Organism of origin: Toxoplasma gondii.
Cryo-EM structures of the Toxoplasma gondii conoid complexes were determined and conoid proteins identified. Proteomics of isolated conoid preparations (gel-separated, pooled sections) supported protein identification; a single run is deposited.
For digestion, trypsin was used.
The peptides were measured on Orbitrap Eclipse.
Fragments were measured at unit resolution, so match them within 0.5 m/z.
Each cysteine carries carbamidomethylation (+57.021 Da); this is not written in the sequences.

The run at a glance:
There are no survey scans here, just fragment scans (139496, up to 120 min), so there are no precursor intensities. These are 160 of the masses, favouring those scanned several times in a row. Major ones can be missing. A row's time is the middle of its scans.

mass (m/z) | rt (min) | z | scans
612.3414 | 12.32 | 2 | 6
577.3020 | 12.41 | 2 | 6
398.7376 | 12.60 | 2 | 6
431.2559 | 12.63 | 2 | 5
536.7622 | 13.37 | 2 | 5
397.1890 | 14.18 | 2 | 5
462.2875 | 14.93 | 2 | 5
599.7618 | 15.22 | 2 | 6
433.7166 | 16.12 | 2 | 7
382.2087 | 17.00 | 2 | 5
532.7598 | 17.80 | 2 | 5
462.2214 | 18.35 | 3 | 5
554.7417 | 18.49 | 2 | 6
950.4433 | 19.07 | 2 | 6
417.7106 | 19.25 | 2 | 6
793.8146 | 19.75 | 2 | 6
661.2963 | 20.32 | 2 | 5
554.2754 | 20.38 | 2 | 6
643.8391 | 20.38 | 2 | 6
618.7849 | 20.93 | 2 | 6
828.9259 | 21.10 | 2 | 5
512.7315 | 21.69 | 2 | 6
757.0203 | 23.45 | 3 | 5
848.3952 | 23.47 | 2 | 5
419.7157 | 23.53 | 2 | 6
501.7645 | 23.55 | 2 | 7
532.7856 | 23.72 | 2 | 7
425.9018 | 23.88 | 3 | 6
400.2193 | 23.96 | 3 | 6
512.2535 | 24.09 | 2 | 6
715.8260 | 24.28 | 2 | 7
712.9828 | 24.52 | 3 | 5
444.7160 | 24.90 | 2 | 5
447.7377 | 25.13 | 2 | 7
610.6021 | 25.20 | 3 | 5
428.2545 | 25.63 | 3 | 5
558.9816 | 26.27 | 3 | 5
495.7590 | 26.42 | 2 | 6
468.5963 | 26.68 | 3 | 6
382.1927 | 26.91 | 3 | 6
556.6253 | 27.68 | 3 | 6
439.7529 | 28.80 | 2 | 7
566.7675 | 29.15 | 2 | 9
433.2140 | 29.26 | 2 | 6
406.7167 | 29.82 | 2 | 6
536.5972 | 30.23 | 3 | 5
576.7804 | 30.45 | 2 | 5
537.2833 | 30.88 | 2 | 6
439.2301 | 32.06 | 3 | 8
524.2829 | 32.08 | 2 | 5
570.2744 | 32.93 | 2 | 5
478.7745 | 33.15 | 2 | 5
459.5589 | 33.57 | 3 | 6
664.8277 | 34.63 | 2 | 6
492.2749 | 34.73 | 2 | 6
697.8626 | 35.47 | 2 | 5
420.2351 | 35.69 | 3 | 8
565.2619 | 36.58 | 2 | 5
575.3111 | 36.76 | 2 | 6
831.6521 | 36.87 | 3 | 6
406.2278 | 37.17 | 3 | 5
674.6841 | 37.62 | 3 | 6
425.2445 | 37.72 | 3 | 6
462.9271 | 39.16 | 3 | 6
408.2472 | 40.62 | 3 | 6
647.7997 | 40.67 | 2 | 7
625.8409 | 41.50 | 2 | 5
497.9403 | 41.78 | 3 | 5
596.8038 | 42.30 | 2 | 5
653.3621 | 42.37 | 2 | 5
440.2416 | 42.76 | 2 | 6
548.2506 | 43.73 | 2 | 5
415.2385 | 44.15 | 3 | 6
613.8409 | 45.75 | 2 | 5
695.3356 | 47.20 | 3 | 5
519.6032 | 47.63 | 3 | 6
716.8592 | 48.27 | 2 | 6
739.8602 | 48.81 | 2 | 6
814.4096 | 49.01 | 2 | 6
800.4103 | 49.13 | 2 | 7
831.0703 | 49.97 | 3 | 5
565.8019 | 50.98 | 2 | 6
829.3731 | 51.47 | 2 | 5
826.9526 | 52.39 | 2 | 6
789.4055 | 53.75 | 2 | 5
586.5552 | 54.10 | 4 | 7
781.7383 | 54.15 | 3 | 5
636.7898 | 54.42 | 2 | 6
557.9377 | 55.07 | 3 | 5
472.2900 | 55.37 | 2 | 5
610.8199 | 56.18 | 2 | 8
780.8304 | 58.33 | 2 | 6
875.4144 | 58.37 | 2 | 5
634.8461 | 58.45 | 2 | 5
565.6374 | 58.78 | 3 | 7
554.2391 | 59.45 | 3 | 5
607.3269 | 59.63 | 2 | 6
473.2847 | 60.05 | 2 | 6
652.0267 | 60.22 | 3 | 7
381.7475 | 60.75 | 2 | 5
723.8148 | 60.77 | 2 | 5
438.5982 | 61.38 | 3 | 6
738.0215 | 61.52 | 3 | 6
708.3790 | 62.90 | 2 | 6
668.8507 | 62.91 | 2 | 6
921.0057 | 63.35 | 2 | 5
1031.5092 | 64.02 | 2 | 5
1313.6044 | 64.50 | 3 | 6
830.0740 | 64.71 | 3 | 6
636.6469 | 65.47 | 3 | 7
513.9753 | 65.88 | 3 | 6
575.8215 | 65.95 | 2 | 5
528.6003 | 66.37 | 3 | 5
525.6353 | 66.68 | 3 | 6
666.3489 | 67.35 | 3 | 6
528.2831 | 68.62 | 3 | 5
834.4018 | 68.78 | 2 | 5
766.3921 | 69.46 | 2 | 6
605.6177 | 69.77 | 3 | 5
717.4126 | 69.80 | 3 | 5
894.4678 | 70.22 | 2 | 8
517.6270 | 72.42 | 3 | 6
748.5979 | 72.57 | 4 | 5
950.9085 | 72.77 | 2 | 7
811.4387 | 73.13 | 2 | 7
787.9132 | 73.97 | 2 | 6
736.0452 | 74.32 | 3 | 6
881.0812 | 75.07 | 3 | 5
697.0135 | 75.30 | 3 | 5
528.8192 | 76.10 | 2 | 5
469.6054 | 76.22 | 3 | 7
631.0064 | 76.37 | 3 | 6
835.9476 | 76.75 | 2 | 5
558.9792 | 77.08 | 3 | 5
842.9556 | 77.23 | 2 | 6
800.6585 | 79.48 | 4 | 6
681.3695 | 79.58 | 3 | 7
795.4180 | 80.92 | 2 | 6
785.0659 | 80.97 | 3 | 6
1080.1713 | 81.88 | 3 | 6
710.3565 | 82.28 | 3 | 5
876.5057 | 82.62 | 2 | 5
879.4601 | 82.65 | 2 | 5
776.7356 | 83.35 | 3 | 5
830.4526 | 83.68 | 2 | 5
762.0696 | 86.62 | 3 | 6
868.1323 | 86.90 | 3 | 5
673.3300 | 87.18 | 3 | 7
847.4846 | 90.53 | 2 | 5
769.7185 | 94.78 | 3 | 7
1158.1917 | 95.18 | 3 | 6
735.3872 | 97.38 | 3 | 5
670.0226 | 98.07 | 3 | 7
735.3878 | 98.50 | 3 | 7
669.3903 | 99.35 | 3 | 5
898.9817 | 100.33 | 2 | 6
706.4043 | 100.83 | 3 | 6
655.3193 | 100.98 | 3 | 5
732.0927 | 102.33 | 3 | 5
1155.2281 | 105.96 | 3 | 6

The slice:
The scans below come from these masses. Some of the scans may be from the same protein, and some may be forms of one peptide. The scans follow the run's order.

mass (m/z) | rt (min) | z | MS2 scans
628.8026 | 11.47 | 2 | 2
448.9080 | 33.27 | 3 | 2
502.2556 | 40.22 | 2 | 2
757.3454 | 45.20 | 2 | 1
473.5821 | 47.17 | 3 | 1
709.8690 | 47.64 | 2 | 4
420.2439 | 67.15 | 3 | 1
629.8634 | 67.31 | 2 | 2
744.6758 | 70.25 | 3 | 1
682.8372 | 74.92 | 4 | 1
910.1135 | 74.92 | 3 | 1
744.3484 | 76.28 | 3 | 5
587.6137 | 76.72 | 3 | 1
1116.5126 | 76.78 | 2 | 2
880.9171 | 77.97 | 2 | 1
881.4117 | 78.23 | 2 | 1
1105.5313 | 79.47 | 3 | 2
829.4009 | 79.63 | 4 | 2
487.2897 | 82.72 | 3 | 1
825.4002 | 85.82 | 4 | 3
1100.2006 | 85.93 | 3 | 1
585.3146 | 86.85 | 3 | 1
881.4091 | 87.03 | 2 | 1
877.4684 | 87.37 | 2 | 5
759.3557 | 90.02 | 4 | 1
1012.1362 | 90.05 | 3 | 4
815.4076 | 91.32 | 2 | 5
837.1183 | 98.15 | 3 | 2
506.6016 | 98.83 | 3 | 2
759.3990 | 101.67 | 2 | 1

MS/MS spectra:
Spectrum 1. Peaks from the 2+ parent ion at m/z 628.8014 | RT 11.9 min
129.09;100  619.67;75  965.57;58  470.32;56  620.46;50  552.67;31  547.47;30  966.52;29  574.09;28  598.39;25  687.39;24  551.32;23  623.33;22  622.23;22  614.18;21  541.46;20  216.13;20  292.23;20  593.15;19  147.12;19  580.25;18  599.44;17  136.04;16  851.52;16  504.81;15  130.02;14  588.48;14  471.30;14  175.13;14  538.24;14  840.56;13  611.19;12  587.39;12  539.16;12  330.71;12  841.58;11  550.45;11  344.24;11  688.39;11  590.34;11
Ion assignments:
147.12,y1 +K
551.32,y5
622.23,y6 +A
851.52,y8 +TQ
965.57,y9 +N
292.23,b2 +YK
129.09,y1-H2O
619.67,p-H2O++
966.52,y9 13C
Top hit: YKNTQAMGTDK
Posterior probability: 0.95
Lower-ranked matches: none close

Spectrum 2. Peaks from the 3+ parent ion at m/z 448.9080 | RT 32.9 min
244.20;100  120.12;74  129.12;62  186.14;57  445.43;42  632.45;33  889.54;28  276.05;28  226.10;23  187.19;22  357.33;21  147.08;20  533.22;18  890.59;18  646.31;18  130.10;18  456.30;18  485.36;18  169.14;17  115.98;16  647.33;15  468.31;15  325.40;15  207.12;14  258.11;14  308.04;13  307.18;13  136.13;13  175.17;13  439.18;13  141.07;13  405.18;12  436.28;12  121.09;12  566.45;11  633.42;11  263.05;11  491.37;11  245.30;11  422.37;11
Ion assignments:
147.08,y1 +K
244.20,y2 +P
357.33,y3 +I
485.36,y4 +Q
632.45,y5 +F
889.54,y7 +PC
445.43,y7++
566.45,y9++ +KN
456.30,b4
129.12,y1-H2O
468.31,y4-NH3
186.14,a2
120.12,imm F
633.42,y5 13C
890.59,y7 13C
Top hit: NVKNPCFQIPK
Posterior probability: 0.99
Lower-ranked matches: none close

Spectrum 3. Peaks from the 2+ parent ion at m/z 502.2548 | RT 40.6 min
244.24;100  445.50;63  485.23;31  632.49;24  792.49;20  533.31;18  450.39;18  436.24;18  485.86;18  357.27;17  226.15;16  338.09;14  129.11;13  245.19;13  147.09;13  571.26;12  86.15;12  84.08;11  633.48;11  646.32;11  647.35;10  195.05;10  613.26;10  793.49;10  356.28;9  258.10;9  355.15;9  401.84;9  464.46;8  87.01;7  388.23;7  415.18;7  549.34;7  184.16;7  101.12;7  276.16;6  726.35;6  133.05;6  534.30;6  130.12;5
Relative to scan 2, the neutral mass is about 341.21 Da lighter. Shared peaks include scan 2's y1, y2, y3, y4, y5 and y7++.
Ion assignments:
147.09,y1 +K
244.24,y2 +P
357.27,y3 +I
485.23,y4 +Q
632.49,y5 +F
792.49,y6 +C
445.50,y7++ +P
647.35,b5
129.11,y1-H2O
226.15,y2-H2O
195.05,b2-NH3
355.15,b3-NH3
184.16,a2
86.15,imm L/I
633.48,y5 13C
793.49,y6 13C
Top hit: NPCFQIPK
Posterior probability: 0.99
Lower-ranked matches: none close

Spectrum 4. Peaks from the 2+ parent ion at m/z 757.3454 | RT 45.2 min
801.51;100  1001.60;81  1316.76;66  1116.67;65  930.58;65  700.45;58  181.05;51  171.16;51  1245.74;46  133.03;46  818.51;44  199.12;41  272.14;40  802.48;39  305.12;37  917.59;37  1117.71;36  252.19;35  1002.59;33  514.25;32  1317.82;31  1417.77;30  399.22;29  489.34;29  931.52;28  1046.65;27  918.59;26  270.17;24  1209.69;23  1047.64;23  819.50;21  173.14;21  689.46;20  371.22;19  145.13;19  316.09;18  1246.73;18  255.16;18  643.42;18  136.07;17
Ion assignments:
489.34,y4
689.46,y6 +TV
818.51,y7 +E
917.59,y8 +V
1046.65,y9 +E
1209.69,y10 +Y
145.13,b2 +SG
305.12,b3 +C
136.07,imm Y
819.50,y7 13C
918.59,y8 13C
1047.64,y9 13C
Top hit: SGCYEVETVNDLK
Posterior probability: 0.99
Lower-ranked matches: none close

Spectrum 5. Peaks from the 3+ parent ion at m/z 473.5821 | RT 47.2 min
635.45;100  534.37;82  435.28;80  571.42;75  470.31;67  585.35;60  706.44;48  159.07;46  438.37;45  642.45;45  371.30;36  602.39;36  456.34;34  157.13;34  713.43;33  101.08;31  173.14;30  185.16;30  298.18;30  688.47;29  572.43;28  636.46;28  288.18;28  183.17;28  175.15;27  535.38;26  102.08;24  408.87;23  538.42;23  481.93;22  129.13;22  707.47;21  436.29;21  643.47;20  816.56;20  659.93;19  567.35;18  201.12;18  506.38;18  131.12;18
Ion assignments:
175.15,y1 +R
288.18,y2 +I
435.28,y3 +M(ox)
534.37,y4 +V
635.45,y5 +T
706.44,y6 +A
185.16,b2 +SP
298.18,b3 +L
456.34,b5 +SA
585.35,b6 +E
713.43,b7 +Q
688.47,y6-H2O
408.87,y7-H2O++
567.35,b6-H2O
157.13,a2 or y1-H2O
436.29,y3 13C
535.38,y4 13C
636.46,y5 13C
707.47,y6 13C
Top hit: SPLSAEQATVM(ox)IR
Posterior probability: 0.99
Lower-ranked matches: none close

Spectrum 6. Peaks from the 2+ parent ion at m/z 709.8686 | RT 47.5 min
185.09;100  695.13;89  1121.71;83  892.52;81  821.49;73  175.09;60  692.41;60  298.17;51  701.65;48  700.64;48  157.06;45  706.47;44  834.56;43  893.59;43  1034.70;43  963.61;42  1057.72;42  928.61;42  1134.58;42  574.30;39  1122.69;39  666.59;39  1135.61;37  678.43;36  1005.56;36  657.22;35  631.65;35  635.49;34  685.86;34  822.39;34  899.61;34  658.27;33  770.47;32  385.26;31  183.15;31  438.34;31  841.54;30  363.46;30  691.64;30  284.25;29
Same neutral mass as scan 5, in a different charge state and at about the same time. Recurring here: scan 5's b2, b3, y1, y5 and y6.
Ion assignments:
175.09,y1 +R
635.49,y5
706.47,y6 +A
834.56,y7 +Q
963.61,y8 +E
1034.70,y9 +A
1121.71,y10 +S
666.59,y12++ +PL
185.09,b2 +SP
298.17,b3 +L
385.26,b4 +S
438.34,b5-H2O
157.06,a2 or y1-H2O
1122.69,y10 13C
Top hit: SPLSAEQATVM(ox)IR
Posterior probability: 0.99
Lower-ranked matches: none close

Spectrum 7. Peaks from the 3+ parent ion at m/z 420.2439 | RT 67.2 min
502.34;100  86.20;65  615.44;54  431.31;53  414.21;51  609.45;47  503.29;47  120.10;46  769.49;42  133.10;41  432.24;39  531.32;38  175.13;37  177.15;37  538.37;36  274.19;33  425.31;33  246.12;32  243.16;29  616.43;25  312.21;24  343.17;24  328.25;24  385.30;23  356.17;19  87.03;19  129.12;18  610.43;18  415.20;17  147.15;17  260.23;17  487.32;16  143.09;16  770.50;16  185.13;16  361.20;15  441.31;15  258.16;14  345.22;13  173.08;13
Ion assignments:
147.15,y1 +K
260.23,y2 +I
431.31,y4 +GN
502.34,y5 +A
615.44,y6 +L
274.19,b2 +CL
361.20,b3 +S
531.32,b5 +AV
129.12,y1-H2O
343.17,b3-H2O
133.10,a1
246.12,a2
86.20,imm L/I
616.43,y6 13C
Top hit: CLSAVILAGNIK
Posterior probability: 0.99
Lower-ranked matches: none close

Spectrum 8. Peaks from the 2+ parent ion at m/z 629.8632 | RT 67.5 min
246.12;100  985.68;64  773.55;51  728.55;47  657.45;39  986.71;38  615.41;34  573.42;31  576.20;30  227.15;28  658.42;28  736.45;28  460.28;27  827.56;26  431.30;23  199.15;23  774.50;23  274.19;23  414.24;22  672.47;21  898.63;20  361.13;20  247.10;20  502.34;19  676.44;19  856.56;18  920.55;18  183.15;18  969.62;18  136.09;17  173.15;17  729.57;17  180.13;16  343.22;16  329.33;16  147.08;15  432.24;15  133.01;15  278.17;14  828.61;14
The same neutral mass as scan 7, in a different charge state and at about the same time. Recurring here: that scan's b2, b3, y1, y4, y5 and y6.
Ion assignments:
147.08,y1 +K
431.30,y4 +GNI
502.34,y5 +A
615.41,y6 +L
728.55,y7 +I
827.56,y8 +V
898.63,y9 +A
985.68,y10 +S
274.19,b2 +CL
361.13,b3 +S
432.24,b4 +A
343.22,b3-H2O
133.01,a1
246.12,a2
414.24,b4-H2O or y4-NH3
729.57,y7 13C
828.61,y8 13C
986.71,y10 13C
Top hit: CLSAVILAGNIK
Posterior probability: 0.99
Lower-ranked matches: none close

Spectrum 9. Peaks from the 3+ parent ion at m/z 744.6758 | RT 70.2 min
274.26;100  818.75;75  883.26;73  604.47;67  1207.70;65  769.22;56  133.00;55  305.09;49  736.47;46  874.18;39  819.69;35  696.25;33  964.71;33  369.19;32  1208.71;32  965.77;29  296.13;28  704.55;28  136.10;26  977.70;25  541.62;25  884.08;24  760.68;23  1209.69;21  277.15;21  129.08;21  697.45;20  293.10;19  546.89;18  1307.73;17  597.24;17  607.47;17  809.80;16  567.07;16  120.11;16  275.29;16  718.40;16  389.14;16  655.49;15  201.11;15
Ion assignments:
274.26,y2 +VR
389.14,y3 +D
607.47,y5 +FA
736.47,y6 +E
977.70,y8 +LK
546.89,y9++ +D
1207.70,y10 +N(deam)
604.47,y10++
704.55,y12++ +TV
769.22,y13++ +E
818.75,y14++ +V
883.26,y15++ +E
964.71,y16++ +Y
305.09,b3 +SGC
597.24,b5 +YE
696.25,b6 +V
718.40,y6-H2O
874.18,y15-H2O++
277.15,a3
120.11,imm F
136.10,imm Y
1208.71,y10 13C
Top hit: SGCYEVETVN(deam)DLKEFADVR
Posterior probability: 0.98
Lower-ranked matches: none close

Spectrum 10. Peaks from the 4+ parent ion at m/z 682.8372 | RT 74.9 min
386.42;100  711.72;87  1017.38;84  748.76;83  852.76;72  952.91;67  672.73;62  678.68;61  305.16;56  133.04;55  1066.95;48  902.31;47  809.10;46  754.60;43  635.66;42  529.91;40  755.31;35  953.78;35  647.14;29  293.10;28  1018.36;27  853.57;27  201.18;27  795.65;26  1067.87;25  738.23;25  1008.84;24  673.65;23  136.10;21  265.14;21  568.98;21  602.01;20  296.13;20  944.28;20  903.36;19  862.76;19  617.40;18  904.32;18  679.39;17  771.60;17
Against scan 9, this peptide measures about 496.31 Da heavier. The peaks in common include that scan's b3. Moved by the same mass, divided by the ion's charge: scan 9's y10++ to 852.76 (y14++ here), y12++ to 952.91 (y16++ here), y13++ to 1017.38 (y17++ here), y14++ to 1066.95 (y18++ here).
Ion assignments:
771.60,y6
386.42,y6++
617.40,y10++
738.23,y12++ +LK
795.65,y13++ +D
852.76,y14++ +N
568.98,y14+++
902.31,y15++ +V
602.01,y15+++
952.91,y16++ +T
635.66,y16+++
1017.38,y17++ +E
1066.95,y18++ +V
711.72,y18+++
754.60,y19+++ +E
809.10,y20+++ +Y
305.16,b3 +SGC
748.76,b13++
136.10,imm Y
Top hit: SGCYEVETVNDLKEFADVRQQLK
Posterior probability: 0.99
Lower-ranked matches: none close

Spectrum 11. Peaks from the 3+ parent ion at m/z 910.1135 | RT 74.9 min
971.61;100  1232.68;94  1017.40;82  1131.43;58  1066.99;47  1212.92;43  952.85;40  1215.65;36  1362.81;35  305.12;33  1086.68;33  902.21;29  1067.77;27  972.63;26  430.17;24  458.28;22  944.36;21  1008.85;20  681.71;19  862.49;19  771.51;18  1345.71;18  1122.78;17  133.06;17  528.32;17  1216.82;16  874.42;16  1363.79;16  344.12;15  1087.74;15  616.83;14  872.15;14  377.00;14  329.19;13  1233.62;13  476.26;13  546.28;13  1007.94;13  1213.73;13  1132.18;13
Same neutral mass as scan 10, in a different charge state and at about the same time. Recurring here: scan 10's b3, y6, y15++, y16++, y17++ and y18++.
Ion assignments:
771.51,y6
681.71,y11++
902.21,y15++
952.85,y16++ +T
1017.40,y17++ +E
1066.99,y18++ +V
1131.43,y19++ +E
1212.92,y20++ +Y
862.49,y21+++ +C
305.12,b3 +SGC
1215.65,y10-H2O
1216.82,y10-H2O 13C
Top hit: SGCYEVETVNDLKEFADVRQQLK
Posterior probability: 0.90
Lower-ranked matches: none close

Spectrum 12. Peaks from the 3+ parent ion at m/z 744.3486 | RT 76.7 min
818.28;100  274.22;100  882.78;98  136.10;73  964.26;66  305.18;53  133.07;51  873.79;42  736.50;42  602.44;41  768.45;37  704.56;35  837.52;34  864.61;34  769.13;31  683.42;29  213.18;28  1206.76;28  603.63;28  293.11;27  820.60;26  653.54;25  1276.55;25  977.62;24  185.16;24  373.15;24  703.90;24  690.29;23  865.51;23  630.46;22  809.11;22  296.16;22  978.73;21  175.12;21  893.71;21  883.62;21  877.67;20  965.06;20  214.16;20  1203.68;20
Compared with scan 9, the neutral mass is about 0.98 Da lighter. Recurring here: scan 9's b3, y2, y6, y8, y14++, y15++ and y16++.
Ion assignments:
175.12,y1 +R
274.22,y2 +V
736.50,y6
864.61,y7 +K
977.62,y8 +L
1206.76,y10 +ND
653.54,y11++ +V
703.90,y12++ +T
768.45,y13++ +E
818.28,y14++ +V
882.78,y15++ +E
964.26,y16++ +Y
305.18,b3 +SGC
809.11,y14-H2O++
877.67,b15-H2O++
136.10,imm Y
865.51,y7 13C
Top hit: SGCYEVETVNDLKEFADVR
Posterior probability: 0.99
Lower-ranked matches: none close

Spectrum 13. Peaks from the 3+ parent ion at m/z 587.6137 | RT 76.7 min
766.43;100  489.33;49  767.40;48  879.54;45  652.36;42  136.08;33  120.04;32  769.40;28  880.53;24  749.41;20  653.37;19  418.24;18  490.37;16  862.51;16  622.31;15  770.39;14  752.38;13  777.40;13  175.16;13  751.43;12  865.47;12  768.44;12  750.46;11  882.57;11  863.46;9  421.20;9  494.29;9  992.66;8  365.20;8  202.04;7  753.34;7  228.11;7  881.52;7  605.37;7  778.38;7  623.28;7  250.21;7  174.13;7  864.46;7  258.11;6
Ion assignments:
175.16,y1 +R
418.24,y3 +NE
489.33,y4 +A
652.36,y5 +Y
766.43,y6 +N
879.54,y7 +I
992.66,y8 +L
202.04,b2 +NS
365.20,b3 +Y
494.29,b4 +E
622.31,b5 +Q
769.40,b6 +F
882.57,b7 +L
749.41,y6-NH3
862.51,y7-NH3
605.37,b5-NH3
751.43,b6-H2O
752.38,b6-NH3
865.47,b7-NH3
174.13,a2
120.04,imm F
136.08,imm Y
490.37,y4 13C
623.28,b5 13C
653.37,y5 13C
750.46,y6-NH3 13C
753.34,b6-NH3 13C
767.40,y6 13C
770.39,b6 13C
863.46,y7-NH3 13C
880.53,y7 13C
Top hit: NSYEQFLINYANER
Posterior probability: 0.99
Lower-ranked matches: none close

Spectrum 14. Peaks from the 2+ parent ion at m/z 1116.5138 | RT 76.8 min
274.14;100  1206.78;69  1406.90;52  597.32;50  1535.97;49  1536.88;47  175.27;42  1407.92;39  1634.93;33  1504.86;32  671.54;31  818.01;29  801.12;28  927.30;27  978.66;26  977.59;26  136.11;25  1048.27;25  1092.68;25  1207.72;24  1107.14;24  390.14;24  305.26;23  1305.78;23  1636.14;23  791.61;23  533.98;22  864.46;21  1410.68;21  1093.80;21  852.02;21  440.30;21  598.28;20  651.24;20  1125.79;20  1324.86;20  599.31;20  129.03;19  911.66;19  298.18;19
Ion assignments:
175.27,y1 +R
274.14,y2 +V
864.46,y7
977.59,y8 +L
1092.68,y9 +D
1206.78,y10 +N
1305.78,y11 +V
1406.90,y12 +T
1535.97,y13 +E
1634.93,y14 +V
818.01,y14++
305.26,b3 +SGC
597.32,b5 +YE
440.30,a4
1107.14,p-H2O++
136.11,imm Y
598.28,b5 13C
1093.80,y9 13C
1207.72,y10 13C
1407.92,y12 13C
1536.88,y13 13C
Top hit: SGCYEVETVNDLKEFADVR with an M+1 precursor
Posterior probability: 0.50
Lower-ranked matches: none close

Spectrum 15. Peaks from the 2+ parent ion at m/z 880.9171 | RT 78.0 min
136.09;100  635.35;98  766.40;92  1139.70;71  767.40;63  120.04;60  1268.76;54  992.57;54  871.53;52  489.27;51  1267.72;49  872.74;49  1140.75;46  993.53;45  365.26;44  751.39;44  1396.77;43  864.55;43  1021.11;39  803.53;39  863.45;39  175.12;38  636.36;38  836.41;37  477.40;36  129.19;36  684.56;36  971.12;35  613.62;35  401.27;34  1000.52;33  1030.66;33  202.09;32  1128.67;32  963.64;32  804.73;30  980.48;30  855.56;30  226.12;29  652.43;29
The same neutral mass as scan 13, at another charge. Recurring here: scan 13's b2, b3, y1, y4, y5, y6 and y8.
Ion assignments:
175.12,y1 +R
489.27,y4 +ANE
652.43,y5 +Y
766.40,y6 +N
992.57,y8 +LI
1139.70,y9 +F
1267.72,y10 +Q
1396.77,y11 +E
202.09,b2 +NS
365.26,b3 +Y
751.39,b6-H2O
120.04,imm F
136.09,imm Y
1140.75,y9 13C
Top hit: NSYEQFLINYANER
Posterior probability: 0.99
Lower-ranked matches: none close

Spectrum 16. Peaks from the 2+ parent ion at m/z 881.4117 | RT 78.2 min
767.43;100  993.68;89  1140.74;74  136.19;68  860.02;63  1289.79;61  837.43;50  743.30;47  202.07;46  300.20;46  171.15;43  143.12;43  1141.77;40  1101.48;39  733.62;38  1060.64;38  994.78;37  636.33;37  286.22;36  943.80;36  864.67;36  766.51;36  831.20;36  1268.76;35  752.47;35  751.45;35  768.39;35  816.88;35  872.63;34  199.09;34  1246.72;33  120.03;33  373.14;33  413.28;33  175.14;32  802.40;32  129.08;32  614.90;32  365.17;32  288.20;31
Ion assignments:
175.14,y1 +R
767.43,y6
993.68,y8 +LI
1140.74,y9 +F
1268.76,y10 +Q
202.07,b2 +NS
365.17,b3 +Y
751.45,b6-H2O
752.47,b6-NH3
872.63,p-H2O++
120.03,imm F
136.19,imm Y
768.39,y6 13C
994.78,y8 13C
1141.77,y9 13C
Top hit: NSYEQFLIN(deam)YANER
Posterior probability: 0.50
Lower-ranked matches: NSYEQFLINYAN(deam)ER 0.40

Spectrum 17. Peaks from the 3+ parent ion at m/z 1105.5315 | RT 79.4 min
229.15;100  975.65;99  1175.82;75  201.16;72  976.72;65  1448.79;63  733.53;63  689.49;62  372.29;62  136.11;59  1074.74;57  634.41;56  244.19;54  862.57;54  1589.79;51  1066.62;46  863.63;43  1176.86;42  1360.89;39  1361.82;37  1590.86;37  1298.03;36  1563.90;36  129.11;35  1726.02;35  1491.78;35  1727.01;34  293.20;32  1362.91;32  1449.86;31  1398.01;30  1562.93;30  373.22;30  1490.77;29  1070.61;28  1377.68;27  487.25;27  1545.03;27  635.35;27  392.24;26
Ion assignments:
244.19,y2 +PK
372.29,y3 +K
487.25,y4 +D
634.41,y5 +F
733.53,y6 +V
862.57,y7 +E
975.65,y8 +L
1074.74,y9 +V
1175.82,y10 +T
1360.89,y12 +NA
1562.93,y14 +SD
1726.02,y15 +Y
1298.03,y23++
1398.01,y25++ +AE
229.15,b2 +VE
392.24,b3 +Y
1377.68,b12
689.49,b12++
1490.77,b13 +I
1589.79,b14 +V
1070.61,b19++
129.11,y1-H2O
201.16,a2
136.11,imm Y
635.35,y5 13C
976.72,y8 13C
1176.86,y10 13C
1361.82,y12 13C
1563.90,y14 13C
1590.86,b14 13C
1727.01,y15 13C
Top hit: VEYEAEGIDHSM(ox)IVYSDNATVLEVFDKPK
Posterior probability: 0.99
Lower-ranked matches: none close

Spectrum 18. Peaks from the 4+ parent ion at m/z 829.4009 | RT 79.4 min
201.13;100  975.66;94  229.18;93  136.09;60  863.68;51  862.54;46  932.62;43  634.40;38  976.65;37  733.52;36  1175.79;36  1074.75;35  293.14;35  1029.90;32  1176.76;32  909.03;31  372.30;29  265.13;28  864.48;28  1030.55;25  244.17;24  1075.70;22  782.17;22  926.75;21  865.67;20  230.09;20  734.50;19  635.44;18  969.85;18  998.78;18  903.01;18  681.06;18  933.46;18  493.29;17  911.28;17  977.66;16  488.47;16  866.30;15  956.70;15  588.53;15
Same neutral mass as scan 17, at another charge and at about the same time. Shared peaks include that scan's y2, y3, y5, y6, y7, y8, y9 and y10.
Ion assignments:
244.17,y2 +PK
372.30,y3 +K
634.40,y5 +FD
733.52,y6 +V
862.54,y7 +E
975.66,y8 +L
488.47,y8++
1074.75,y9 +V
1175.79,y10 +T
588.53,y10++
681.06,y12++ +NA
782.17,y14++ +SD
863.68,y15++ +Y
969.85,y17++ +IV
932.62,y25+++
1029.90,y27+++ +YE
229.18,b2 +VE
201.13,a2
493.29,a4
136.09,imm Y
635.44,y5 13C
734.50,y6 13C
976.65,y8 13C
1075.70,y9 13C
1176.76,y10 13C
Top hit: VEYEAEGIDHSM(ox)IVYSDNATVLEVFDKPK
Posterior probability: 0.99
Lower-ranked matches: none close

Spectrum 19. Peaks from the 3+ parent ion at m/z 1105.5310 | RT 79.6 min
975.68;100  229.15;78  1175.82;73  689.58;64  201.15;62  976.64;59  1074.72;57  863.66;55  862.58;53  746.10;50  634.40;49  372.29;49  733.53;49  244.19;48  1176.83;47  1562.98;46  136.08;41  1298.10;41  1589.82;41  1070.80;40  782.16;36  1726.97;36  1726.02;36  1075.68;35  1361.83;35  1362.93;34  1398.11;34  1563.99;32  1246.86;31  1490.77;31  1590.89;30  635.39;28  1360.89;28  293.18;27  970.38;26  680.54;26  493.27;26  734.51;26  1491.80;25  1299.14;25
Same precursor as scan 17 and at about the same time. The peaks in common include that scan's y8, y9, y10, y12, y14, y15, y23++ and y25++.
Ion assignments:
244.19,y2 +PK
372.29,y3 +K
634.40,y5 +FD
733.53,y6 +V
862.58,y7 +E
975.68,y8 +L
1074.72,y9 +V
1175.82,y10 +T
1246.86,y11 +A
1360.89,y12 +N
1562.98,y14 +SD
782.16,y14++
1726.02,y15 +Y
863.66,y15++
1298.10,y23++
1398.11,y25++ +AE
229.15,b2 +VE
689.58,b12++
1490.77,b13 +I
746.10,b13++
1589.82,b14 +V
1070.80,b19++
680.54,b12-H2O++
201.15,a2
493.27,a4
136.08,imm Y
734.51,y6 13C
976.64,y8 13C
1075.68,y9 13C
1176.83,y10 13C
1491.80,b13 13C
1563.99,y14 13C
1590.89,b14 13C
1726.97,y15 13C
Top hit: VEYEAEGIDHSM(ox)IVYSDNATVLEVFDKPK
Posterior probability: 0.99
Lower-ranked matches: none close

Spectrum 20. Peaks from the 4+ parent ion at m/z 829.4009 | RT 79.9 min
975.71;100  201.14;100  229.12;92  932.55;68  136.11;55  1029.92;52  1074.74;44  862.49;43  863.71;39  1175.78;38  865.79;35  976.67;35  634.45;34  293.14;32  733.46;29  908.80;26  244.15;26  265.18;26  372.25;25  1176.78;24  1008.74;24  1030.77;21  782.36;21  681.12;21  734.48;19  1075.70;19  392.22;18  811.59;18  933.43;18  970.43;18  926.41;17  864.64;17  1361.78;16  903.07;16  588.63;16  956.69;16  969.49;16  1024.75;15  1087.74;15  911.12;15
The same precursor as scan 18. The peaks in common include that scan's y8, y9, y10, y10++, y12++, y14++, y25+++ and y27+++.
Ion assignments:
244.15,y2 +PK
372.25,y3 +K
634.45,y5 +FD
733.46,y6 +V
862.49,y7 +E
975.71,y8 +L
1074.74,y9 +V
1175.78,y10 +T
588.63,y10++
681.12,y12++ +NA
782.36,y14++ +SD
865.79,y23+++
908.80,y24+++ +E
932.55,y25+++ +A
1029.92,y27+++ +YE
229.12,b2 +VE
392.22,b3 +Y
1024.75,b27+++
201.14,a2
136.11,imm Y
976.67,y8 13C
1075.70,y9 13C
1176.78,y10 13C
Top hit: VEYEAEGIDHSM(ox)IVYSDNATVLEVFDKPK
Posterior probability: 0.99
Lower-ranked matches: none close

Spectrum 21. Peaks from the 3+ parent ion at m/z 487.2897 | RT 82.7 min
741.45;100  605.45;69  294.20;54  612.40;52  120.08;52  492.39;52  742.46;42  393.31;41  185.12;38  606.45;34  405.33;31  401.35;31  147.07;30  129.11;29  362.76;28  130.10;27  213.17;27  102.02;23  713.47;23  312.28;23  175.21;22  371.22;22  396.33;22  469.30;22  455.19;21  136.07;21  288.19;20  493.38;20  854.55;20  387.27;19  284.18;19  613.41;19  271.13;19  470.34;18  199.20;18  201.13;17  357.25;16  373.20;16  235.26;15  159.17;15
Ion assignments:
147.07,y1 +K
294.20,y2 +F
393.31,y3 +V
492.39,y4 +V
605.45,y5 +L
288.19,b2 +MR
401.35,b3 +L
201.13,b3++
612.40,b5 +PN
741.45,b6 +E
371.22,b6++
854.55,b7 +L
129.11,y1-H2O
271.13,b2-NH3
120.08,imm F
493.38,y4 13C
606.45,y5 13C
613.41,b5 13C
742.46,b6 13C
Top hit: MRLPNELLVVFK with an M+1 precursor
Posterior probability: 0.99
Lower-ranked matches: none close

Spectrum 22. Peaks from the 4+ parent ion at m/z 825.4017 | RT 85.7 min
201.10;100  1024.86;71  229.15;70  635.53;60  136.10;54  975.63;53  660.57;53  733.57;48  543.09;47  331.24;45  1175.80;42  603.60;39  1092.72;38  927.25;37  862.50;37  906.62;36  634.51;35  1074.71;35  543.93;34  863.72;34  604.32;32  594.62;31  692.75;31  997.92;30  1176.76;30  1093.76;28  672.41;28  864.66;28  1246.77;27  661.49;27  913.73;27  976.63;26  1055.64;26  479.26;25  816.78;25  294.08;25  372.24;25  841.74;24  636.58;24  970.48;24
Compared with scan 19, the neutral mass is about 15.99 Da lighter. Recurring here: that scan's y3, y5, y6, y7, y8, y9, y10 and y11.
Ion assignments:
372.24,y3 +KPK
634.51,y5 +FD
733.57,y6 +V
862.50,y7 +E
975.63,y8 +L
1074.71,y9 +V
1175.80,y10 +T
1246.77,y11 +A
927.25,y25+++
229.15,b2 +VE
201.10,a2
136.10,imm Y
976.63,y8 13C
1176.76,y10 13C
Top hit: VEYEAEGIDHSMIVYSDNATVLEVFDKPK
Posterior probability: 0.90
Lower-ranked matches: none close

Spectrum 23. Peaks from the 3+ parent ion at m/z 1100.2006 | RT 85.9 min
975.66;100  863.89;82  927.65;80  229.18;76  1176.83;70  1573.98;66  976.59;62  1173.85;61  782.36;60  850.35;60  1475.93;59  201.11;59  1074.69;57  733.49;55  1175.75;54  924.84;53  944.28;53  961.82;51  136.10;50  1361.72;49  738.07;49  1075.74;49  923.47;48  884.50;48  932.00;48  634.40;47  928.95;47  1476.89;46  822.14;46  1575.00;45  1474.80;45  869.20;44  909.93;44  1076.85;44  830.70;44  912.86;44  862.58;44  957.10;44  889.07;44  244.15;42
The same neutral mass as scan 22, in a different charge state and at about the same time. Shared peaks include scan 22's b2, y5, y6, y7, y8, y9 and y10.
Ion assignments:
244.15,y2 +PK
634.40,y5 +FDK
733.49,y6 +V
862.58,y7 +E
975.66,y8 +L
1074.69,y9 +V
1175.75,y10 +T
1475.93,y13 +DNA
782.36,y14++ +S
863.89,y15++ +Y
229.18,b2 +VE
1361.72,b12
1474.80,b13 +I
738.07,b13++
869.20,b15++ +VY
912.86,b16++ or y16++
136.10,imm Y
976.59,y8 13C
1075.74,y9 13C
1476.89,y13 13C
Top hit: VEYEAEGIDHSMIVYSDNATVLEVFDKPK
Posterior probability: 0.90
Lower-ranked matches: none close

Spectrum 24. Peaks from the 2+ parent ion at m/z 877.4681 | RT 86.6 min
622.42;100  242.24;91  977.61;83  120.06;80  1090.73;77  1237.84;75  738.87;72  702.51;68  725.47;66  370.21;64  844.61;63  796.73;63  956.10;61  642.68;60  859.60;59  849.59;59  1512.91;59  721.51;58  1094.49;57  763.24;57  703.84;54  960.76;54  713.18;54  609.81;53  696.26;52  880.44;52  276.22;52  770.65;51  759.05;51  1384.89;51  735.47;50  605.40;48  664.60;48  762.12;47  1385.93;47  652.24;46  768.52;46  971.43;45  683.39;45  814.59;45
Ion assignments:
276.22,y2 +EK
622.42,y5 +FQA
721.51,y6 +V
849.59,y7 +Q
977.61,y8 +Q
1090.73,y9 +I
1237.84,y10 +F
1384.89,y11 +F
1512.91,y12 +Q
242.24,b2 +LQ
370.21,b3 +Q
120.06,imm F
1385.93,y11 13C
Top hit: LQQFFIQQVFQAEK
Posterior probability: 0.99
Lower-ranked matches: none close

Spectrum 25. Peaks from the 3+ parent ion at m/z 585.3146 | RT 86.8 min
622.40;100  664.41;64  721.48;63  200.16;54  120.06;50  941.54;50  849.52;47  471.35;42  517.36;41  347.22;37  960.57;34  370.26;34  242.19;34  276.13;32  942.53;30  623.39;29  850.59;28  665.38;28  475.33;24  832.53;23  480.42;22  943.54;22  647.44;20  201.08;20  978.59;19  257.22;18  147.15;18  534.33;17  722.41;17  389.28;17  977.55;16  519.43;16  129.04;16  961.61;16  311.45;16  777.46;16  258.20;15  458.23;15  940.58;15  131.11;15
The same neutral mass as scan 24, in a different charge state and at about the same time. Shared peaks include that scan's b2, b3, y2, y5, y6, y7 and y8.
Ion assignments:
147.15,y1 +K
276.13,y2 +E
347.22,y3 +A
475.33,y4 +Q
622.40,y5 +F
721.48,y6 +V
849.52,y7 +Q
977.55,y8 +Q
242.19,b2 +LQ
370.26,b3 +Q
664.41,b5 +FF
777.46,b6 +I
389.28,b6++
458.23,y4-NH3
832.53,y7-NH3
480.42,y8-H2O++
647.44,b5-NH3
517.36,b4 or b8++
120.06,imm F
623.39,y5 13C
665.38,b5 13C
722.41,y6 13C
850.59,y7 13C
Top hit: LQQFFIQQVFQAEK
Posterior probability: 0.99
Lower-ranked matches: none close

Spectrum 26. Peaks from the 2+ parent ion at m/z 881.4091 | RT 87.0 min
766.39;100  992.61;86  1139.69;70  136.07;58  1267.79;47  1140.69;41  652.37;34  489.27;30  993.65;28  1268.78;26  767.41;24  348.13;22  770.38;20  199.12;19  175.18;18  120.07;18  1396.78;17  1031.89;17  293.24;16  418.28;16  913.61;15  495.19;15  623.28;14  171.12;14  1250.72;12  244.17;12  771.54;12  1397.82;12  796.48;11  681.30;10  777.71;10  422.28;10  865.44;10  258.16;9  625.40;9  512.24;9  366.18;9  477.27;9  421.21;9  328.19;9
Relative to scan 15, the neutral mass is about 0.98 Da heavier. Shared peaks include scan 15's y4, y5, y6, y8, y9, y10 and y11.
Ion assignments:
418.28,y3 +NER
489.27,y4 +A
652.37,y5 +Y
766.39,y6 +N
992.61,y8 +LI
1139.69,y9 +F
1267.79,y10 +Q
1396.78,y11 +E
366.18,b3 +N(deam)SY
495.19,b4 +E
623.28,b5 +Q
770.38,b6 +F
1250.72,y10-NH3
625.40,y10-H2O++
348.13,b3-H2O
477.27,b4-H2O
865.44,b7-H2O
175.18,y1 or a2
120.07,imm F
136.07,imm Y
767.41,y6 13C
771.54,b6 13C
993.65,y8 13C
1140.69,y9 13C
1268.78,y10 13C
1397.82,y11 13C
Top hit: N(deam)SYEQFLINYANER
Posterior probability: 0.98
Lower-ranked matches: none close

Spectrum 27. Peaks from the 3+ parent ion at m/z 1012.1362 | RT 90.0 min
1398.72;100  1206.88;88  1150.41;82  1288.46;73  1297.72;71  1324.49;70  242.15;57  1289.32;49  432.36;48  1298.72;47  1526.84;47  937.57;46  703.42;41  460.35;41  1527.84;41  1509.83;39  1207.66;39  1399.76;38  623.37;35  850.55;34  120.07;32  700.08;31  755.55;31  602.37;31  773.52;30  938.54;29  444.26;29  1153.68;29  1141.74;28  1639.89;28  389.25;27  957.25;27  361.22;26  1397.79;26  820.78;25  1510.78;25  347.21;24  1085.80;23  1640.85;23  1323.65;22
Ion assignments:
444.26,y3 +CHK
602.37,y5 +SA
703.42,y6 +T
850.55,y7 +F
937.57,y8 +S
1153.68,y10 +SE
1297.72,y12 +GS
1398.72,y13 +T
700.08,y13++
1526.84,y14 +Q
1639.89,y15 +I
820.78,y15++
957.25,y17++ +CL
1085.80,y19++ +EQ
1150.41,y20++ +E
1206.88,y21++ +L
1288.46,y22++ +Y
1323.65,y23++ +A
242.15,b3 +AGI
389.25,b4 +F
460.35,b5 +A
623.37,b6 +Y
432.36,a5
120.07,imm F
938.54,y8 13C
1298.72,y12 13C
1399.76,y13 13C
1527.84,y14 13C
1640.85,y15 13C
Top hit: AGIFAYLEEQCLIQTGSSESFTSACHK
Posterior probability: 0.99
Lower-ranked matches: none close

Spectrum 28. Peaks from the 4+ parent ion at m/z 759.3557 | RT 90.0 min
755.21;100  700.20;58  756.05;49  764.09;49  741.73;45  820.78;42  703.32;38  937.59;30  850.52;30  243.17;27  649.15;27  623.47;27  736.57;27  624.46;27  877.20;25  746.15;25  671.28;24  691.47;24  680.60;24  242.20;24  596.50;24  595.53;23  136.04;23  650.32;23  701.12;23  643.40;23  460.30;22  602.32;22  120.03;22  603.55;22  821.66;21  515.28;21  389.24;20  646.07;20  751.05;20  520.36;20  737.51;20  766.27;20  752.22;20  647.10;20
The same neutral mass as scan 27, in a different charge state and at about the same time. Recurring here: scan 27's b5, b6, y5, y6, y7, y8, y13++ and y15++.
Ion assignments:
515.28,y4
602.32,y5 +S
703.32,y6 +T
850.52,y7 +F
937.59,y8 +S
700.20,y13++
764.09,y14++ +Q
820.78,y15++ +I
877.20,y16++ +L
242.20,b3 +AGI
389.24,b4 +F
460.30,b5 +A
623.47,b6 +Y
736.57,b7 +L
746.15,b13-H2O++
Top hit: AGIFAYLEEQCLIQTGSSESFTSACHK
Posterior probability: 0.99
Lower-ranked matches: none close

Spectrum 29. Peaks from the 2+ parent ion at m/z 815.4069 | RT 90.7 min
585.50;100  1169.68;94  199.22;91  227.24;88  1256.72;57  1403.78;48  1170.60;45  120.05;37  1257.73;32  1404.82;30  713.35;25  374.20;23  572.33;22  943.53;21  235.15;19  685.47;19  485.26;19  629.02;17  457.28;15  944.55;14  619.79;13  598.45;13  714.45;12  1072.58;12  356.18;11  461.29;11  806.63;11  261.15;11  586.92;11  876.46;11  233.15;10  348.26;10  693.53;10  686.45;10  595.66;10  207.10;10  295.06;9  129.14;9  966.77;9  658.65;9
Ion assignments:
457.28,y3 +YFK
572.33,y4 +D
685.47,y5 +I
943.53,y7 +EE
1072.58,y8 +E
1169.68,y9 +P
585.50,y9++
1256.72,y10 +S
629.02,y10++
1403.78,y11 +F
227.24,b2 +LL
374.20,b3 +F
461.29,b4 +S
129.14,y1-H2O
693.53,y11-H2O++
356.18,b3-H2O
199.22,a2
806.63,p-H2O++
120.05,imm F
686.45,y5 13C
944.55,y7 13C
1170.60,y9 13C
1257.73,y10 13C
1404.82,y11 13C
Top hit: LLFSPEEEIDYFK
Posterior probability: 0.99
Lower-ranked matches: none close

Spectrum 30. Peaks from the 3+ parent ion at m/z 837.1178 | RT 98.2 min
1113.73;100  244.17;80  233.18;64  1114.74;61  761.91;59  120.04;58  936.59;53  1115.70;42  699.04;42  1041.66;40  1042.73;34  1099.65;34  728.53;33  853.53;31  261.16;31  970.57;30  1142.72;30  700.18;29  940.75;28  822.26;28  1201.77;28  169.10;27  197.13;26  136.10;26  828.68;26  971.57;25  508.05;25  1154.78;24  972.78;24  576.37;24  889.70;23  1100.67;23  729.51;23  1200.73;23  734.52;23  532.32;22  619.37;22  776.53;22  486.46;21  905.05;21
Ion assignments:
244.17,y2 +PK
619.37,y5 +EFV
936.59,y8 +DTT
1099.65,y9 +Y
1200.73,y10 +T
699.04,y12++ +PV
734.52,y13++ +A
261.16,b2 +FL
486.46,b8++
1113.73,b10 +AA
233.18,a2
120.04,imm F
136.10,imm Y
1100.67,y9 13C
1114.74,b10 13C
Top hit: FLFLIVHTAAPVTYDTTEFVPK
Posterior probability: 0.90
Lower-ranked matches: none close

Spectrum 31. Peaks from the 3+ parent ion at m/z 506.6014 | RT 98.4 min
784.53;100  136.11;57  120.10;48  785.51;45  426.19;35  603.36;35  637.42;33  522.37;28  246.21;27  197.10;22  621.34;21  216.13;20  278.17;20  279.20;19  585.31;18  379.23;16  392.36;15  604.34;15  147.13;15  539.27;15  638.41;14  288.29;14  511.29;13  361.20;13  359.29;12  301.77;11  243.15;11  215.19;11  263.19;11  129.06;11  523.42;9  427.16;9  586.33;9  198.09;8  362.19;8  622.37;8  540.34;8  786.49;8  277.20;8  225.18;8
Ion assignments:
147.13,y1 +K
246.21,y2 +V
359.29,y3 +I
522.37,y4 +Y
637.42,y5 +D
784.53,y6 +F
243.15,b2 +EL
621.34,b5 +YNT
225.18,b2-H2O
603.36,b5-H2O
215.19,a2
120.10,imm F
136.11,imm Y
523.42,y4 13C
622.37,b5 13C
785.51,y6 13C
Top hit: ELYNTLFDYIVK
Posterior probability: 0.99
Lower-ranked matches: none close

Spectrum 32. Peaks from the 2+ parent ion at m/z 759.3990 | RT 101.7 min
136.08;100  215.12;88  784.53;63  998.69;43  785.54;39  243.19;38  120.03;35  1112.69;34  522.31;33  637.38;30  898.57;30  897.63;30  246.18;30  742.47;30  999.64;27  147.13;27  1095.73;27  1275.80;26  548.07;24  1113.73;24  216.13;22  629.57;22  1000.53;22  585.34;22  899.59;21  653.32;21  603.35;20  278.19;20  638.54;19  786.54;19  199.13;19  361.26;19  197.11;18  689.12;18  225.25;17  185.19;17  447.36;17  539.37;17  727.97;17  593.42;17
The same neutral mass as scan 31, at another charge, but 3 min later. Recurring here: that scan's b2, y1, y2, y4, y5 and y6.
Ion assignments:
147.13,y1 +K
246.18,y2 +V
522.31,y4 +YI
637.38,y5 +D
784.53,y6 +F
897.63,y7 +L
998.69,y8 +T
1112.69,y9 +N
1275.80,y10 +Y
243.19,b2 +EL
1095.73,y9-NH3
548.07,y9-H2O++
629.57,y10-H2O++
225.25,b2-H2O
603.35,b5-H2O
215.12,a2
593.42,a5
120.03,imm F
136.08,imm Y
785.54,y6 13C
999.64,y8 13C
1113.73,y9 13C
Top hit: ELYNTLFDYIVK
Posterior probability: 0.99
Lower-ranked matches: none close

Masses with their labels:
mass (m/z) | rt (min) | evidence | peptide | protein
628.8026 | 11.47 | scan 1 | YKNTQAMGTDK | Myosin H (A0A125YQD4)
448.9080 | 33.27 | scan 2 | NVKNPCFQIPK | Myosin H (A0A125YQD4)
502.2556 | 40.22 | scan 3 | NPCFQIPK | Myosin H (A0A125YQD4)
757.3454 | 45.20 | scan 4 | SGCYEVETVNDLK | Myosin H (A0A125YQD4)
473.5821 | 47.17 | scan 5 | SPLSAEQATVM(ox)IR | Myosin H (A0A125YQD4)
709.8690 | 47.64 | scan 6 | SPLSAEQATVM(ox)IR | Myosin H (A0A125YQD4)
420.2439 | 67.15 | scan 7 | CLSAVILAGNIK | Myosin H (A0A125YQD4)
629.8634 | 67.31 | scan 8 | CLSAVILAGNIK | Myosin H (A0A125YQD4)
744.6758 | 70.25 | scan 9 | SGCYEVETVN(deam)DLKEFADVR | Myosin H (A0A125YQD4)
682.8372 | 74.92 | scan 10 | SGCYEVETVNDLKEFADVRQQLK | Myosin H (A0A125YQD4)
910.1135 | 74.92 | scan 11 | SGCYEVETVNDLKEFADVRQQLK | Myosin H (A0A125YQD4)
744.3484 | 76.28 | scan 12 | SGCYEVETVNDLKEFADVR | Myosin H (A0A125YQD4)
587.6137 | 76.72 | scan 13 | NSYEQFLINYANER | Myosin H (A0A125YQD4)
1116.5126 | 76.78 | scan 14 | SGCYEVETVNDLKEFADVR with an M+1 precursor (only a guess) | Myosin H (A0A125YQD4), if the peptide is right
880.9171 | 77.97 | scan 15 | NSYEQFLINYANER | Myosin H (A0A125YQD4)
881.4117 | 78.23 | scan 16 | NSYEQFLIN(deam)YANER (site uncertain) | Myosin H (A0A125YQD4)
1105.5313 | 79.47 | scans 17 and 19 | VEYEAEGIDHSM(ox)IVYSDNATVLEVFDKPK | Myosin H (A0A125YQD4)
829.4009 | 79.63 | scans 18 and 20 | VEYEAEGIDHSM(ox)IVYSDNATVLEVFDKPK | Myosin H (A0A125YQD4)
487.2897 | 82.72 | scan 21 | MRLPNELLVVFK with an M+1 precursor | Myosin H (A0A125YQD4)
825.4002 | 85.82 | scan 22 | VEYEAEGIDHSMIVYSDNATVLEVFDKPK | Myosin H (A0A125YQD4)
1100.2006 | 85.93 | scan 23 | VEYEAEGIDHSMIVYSDNATVLEVFDKPK | Myosin H (A0A125YQD4)
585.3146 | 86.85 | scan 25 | LQQFFIQQVFQAEK | Myosin H (A0A125YQD4)
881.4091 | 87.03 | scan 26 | N(deam)SYEQFLINYANER | Myosin H (A0A125YQD4)
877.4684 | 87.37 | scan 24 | LQQFFIQQVFQAEK | Myosin H (A0A125YQD4)
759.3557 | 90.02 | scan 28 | AGIFAYLEEQCLIQTGSSESFTSACHK | Myosin H (A0A125YQD4)
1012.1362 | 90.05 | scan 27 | AGIFAYLEEQCLIQTGSSESFTSACHK | Myosin H (A0A125YQD4)
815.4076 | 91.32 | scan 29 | LLFSPEEEIDYFK | Myosin H (A0A125YQD4)
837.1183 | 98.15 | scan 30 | FLFLIVHTAAPVTYDTTEFVPK | Myosin H (A0A125YQD4)
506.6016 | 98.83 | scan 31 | ELYNTLFDYIVK | Myosin H (A0A125YQD4)
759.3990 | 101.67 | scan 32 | ELYNTLFDYIVK | Myosin H (A0A125YQD4)

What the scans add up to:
- Scans 1, 2, 3, 4, 5, 6, 7, 8, 9, 10, 11, 12, 13, 15, 16, 17, 18, 19, 20, 21, 22, 23, 24, 25, 26, 27, 28, 29, 30, 31 and 32: 16 peptides of Myosin H (TGME49_243250, A0A125YQD4). These scans cover residues 310-368, 410-422, 427-438, 468-562, 567-588 and 591-602 of its 1513 residues. Scan 14 may belong here too.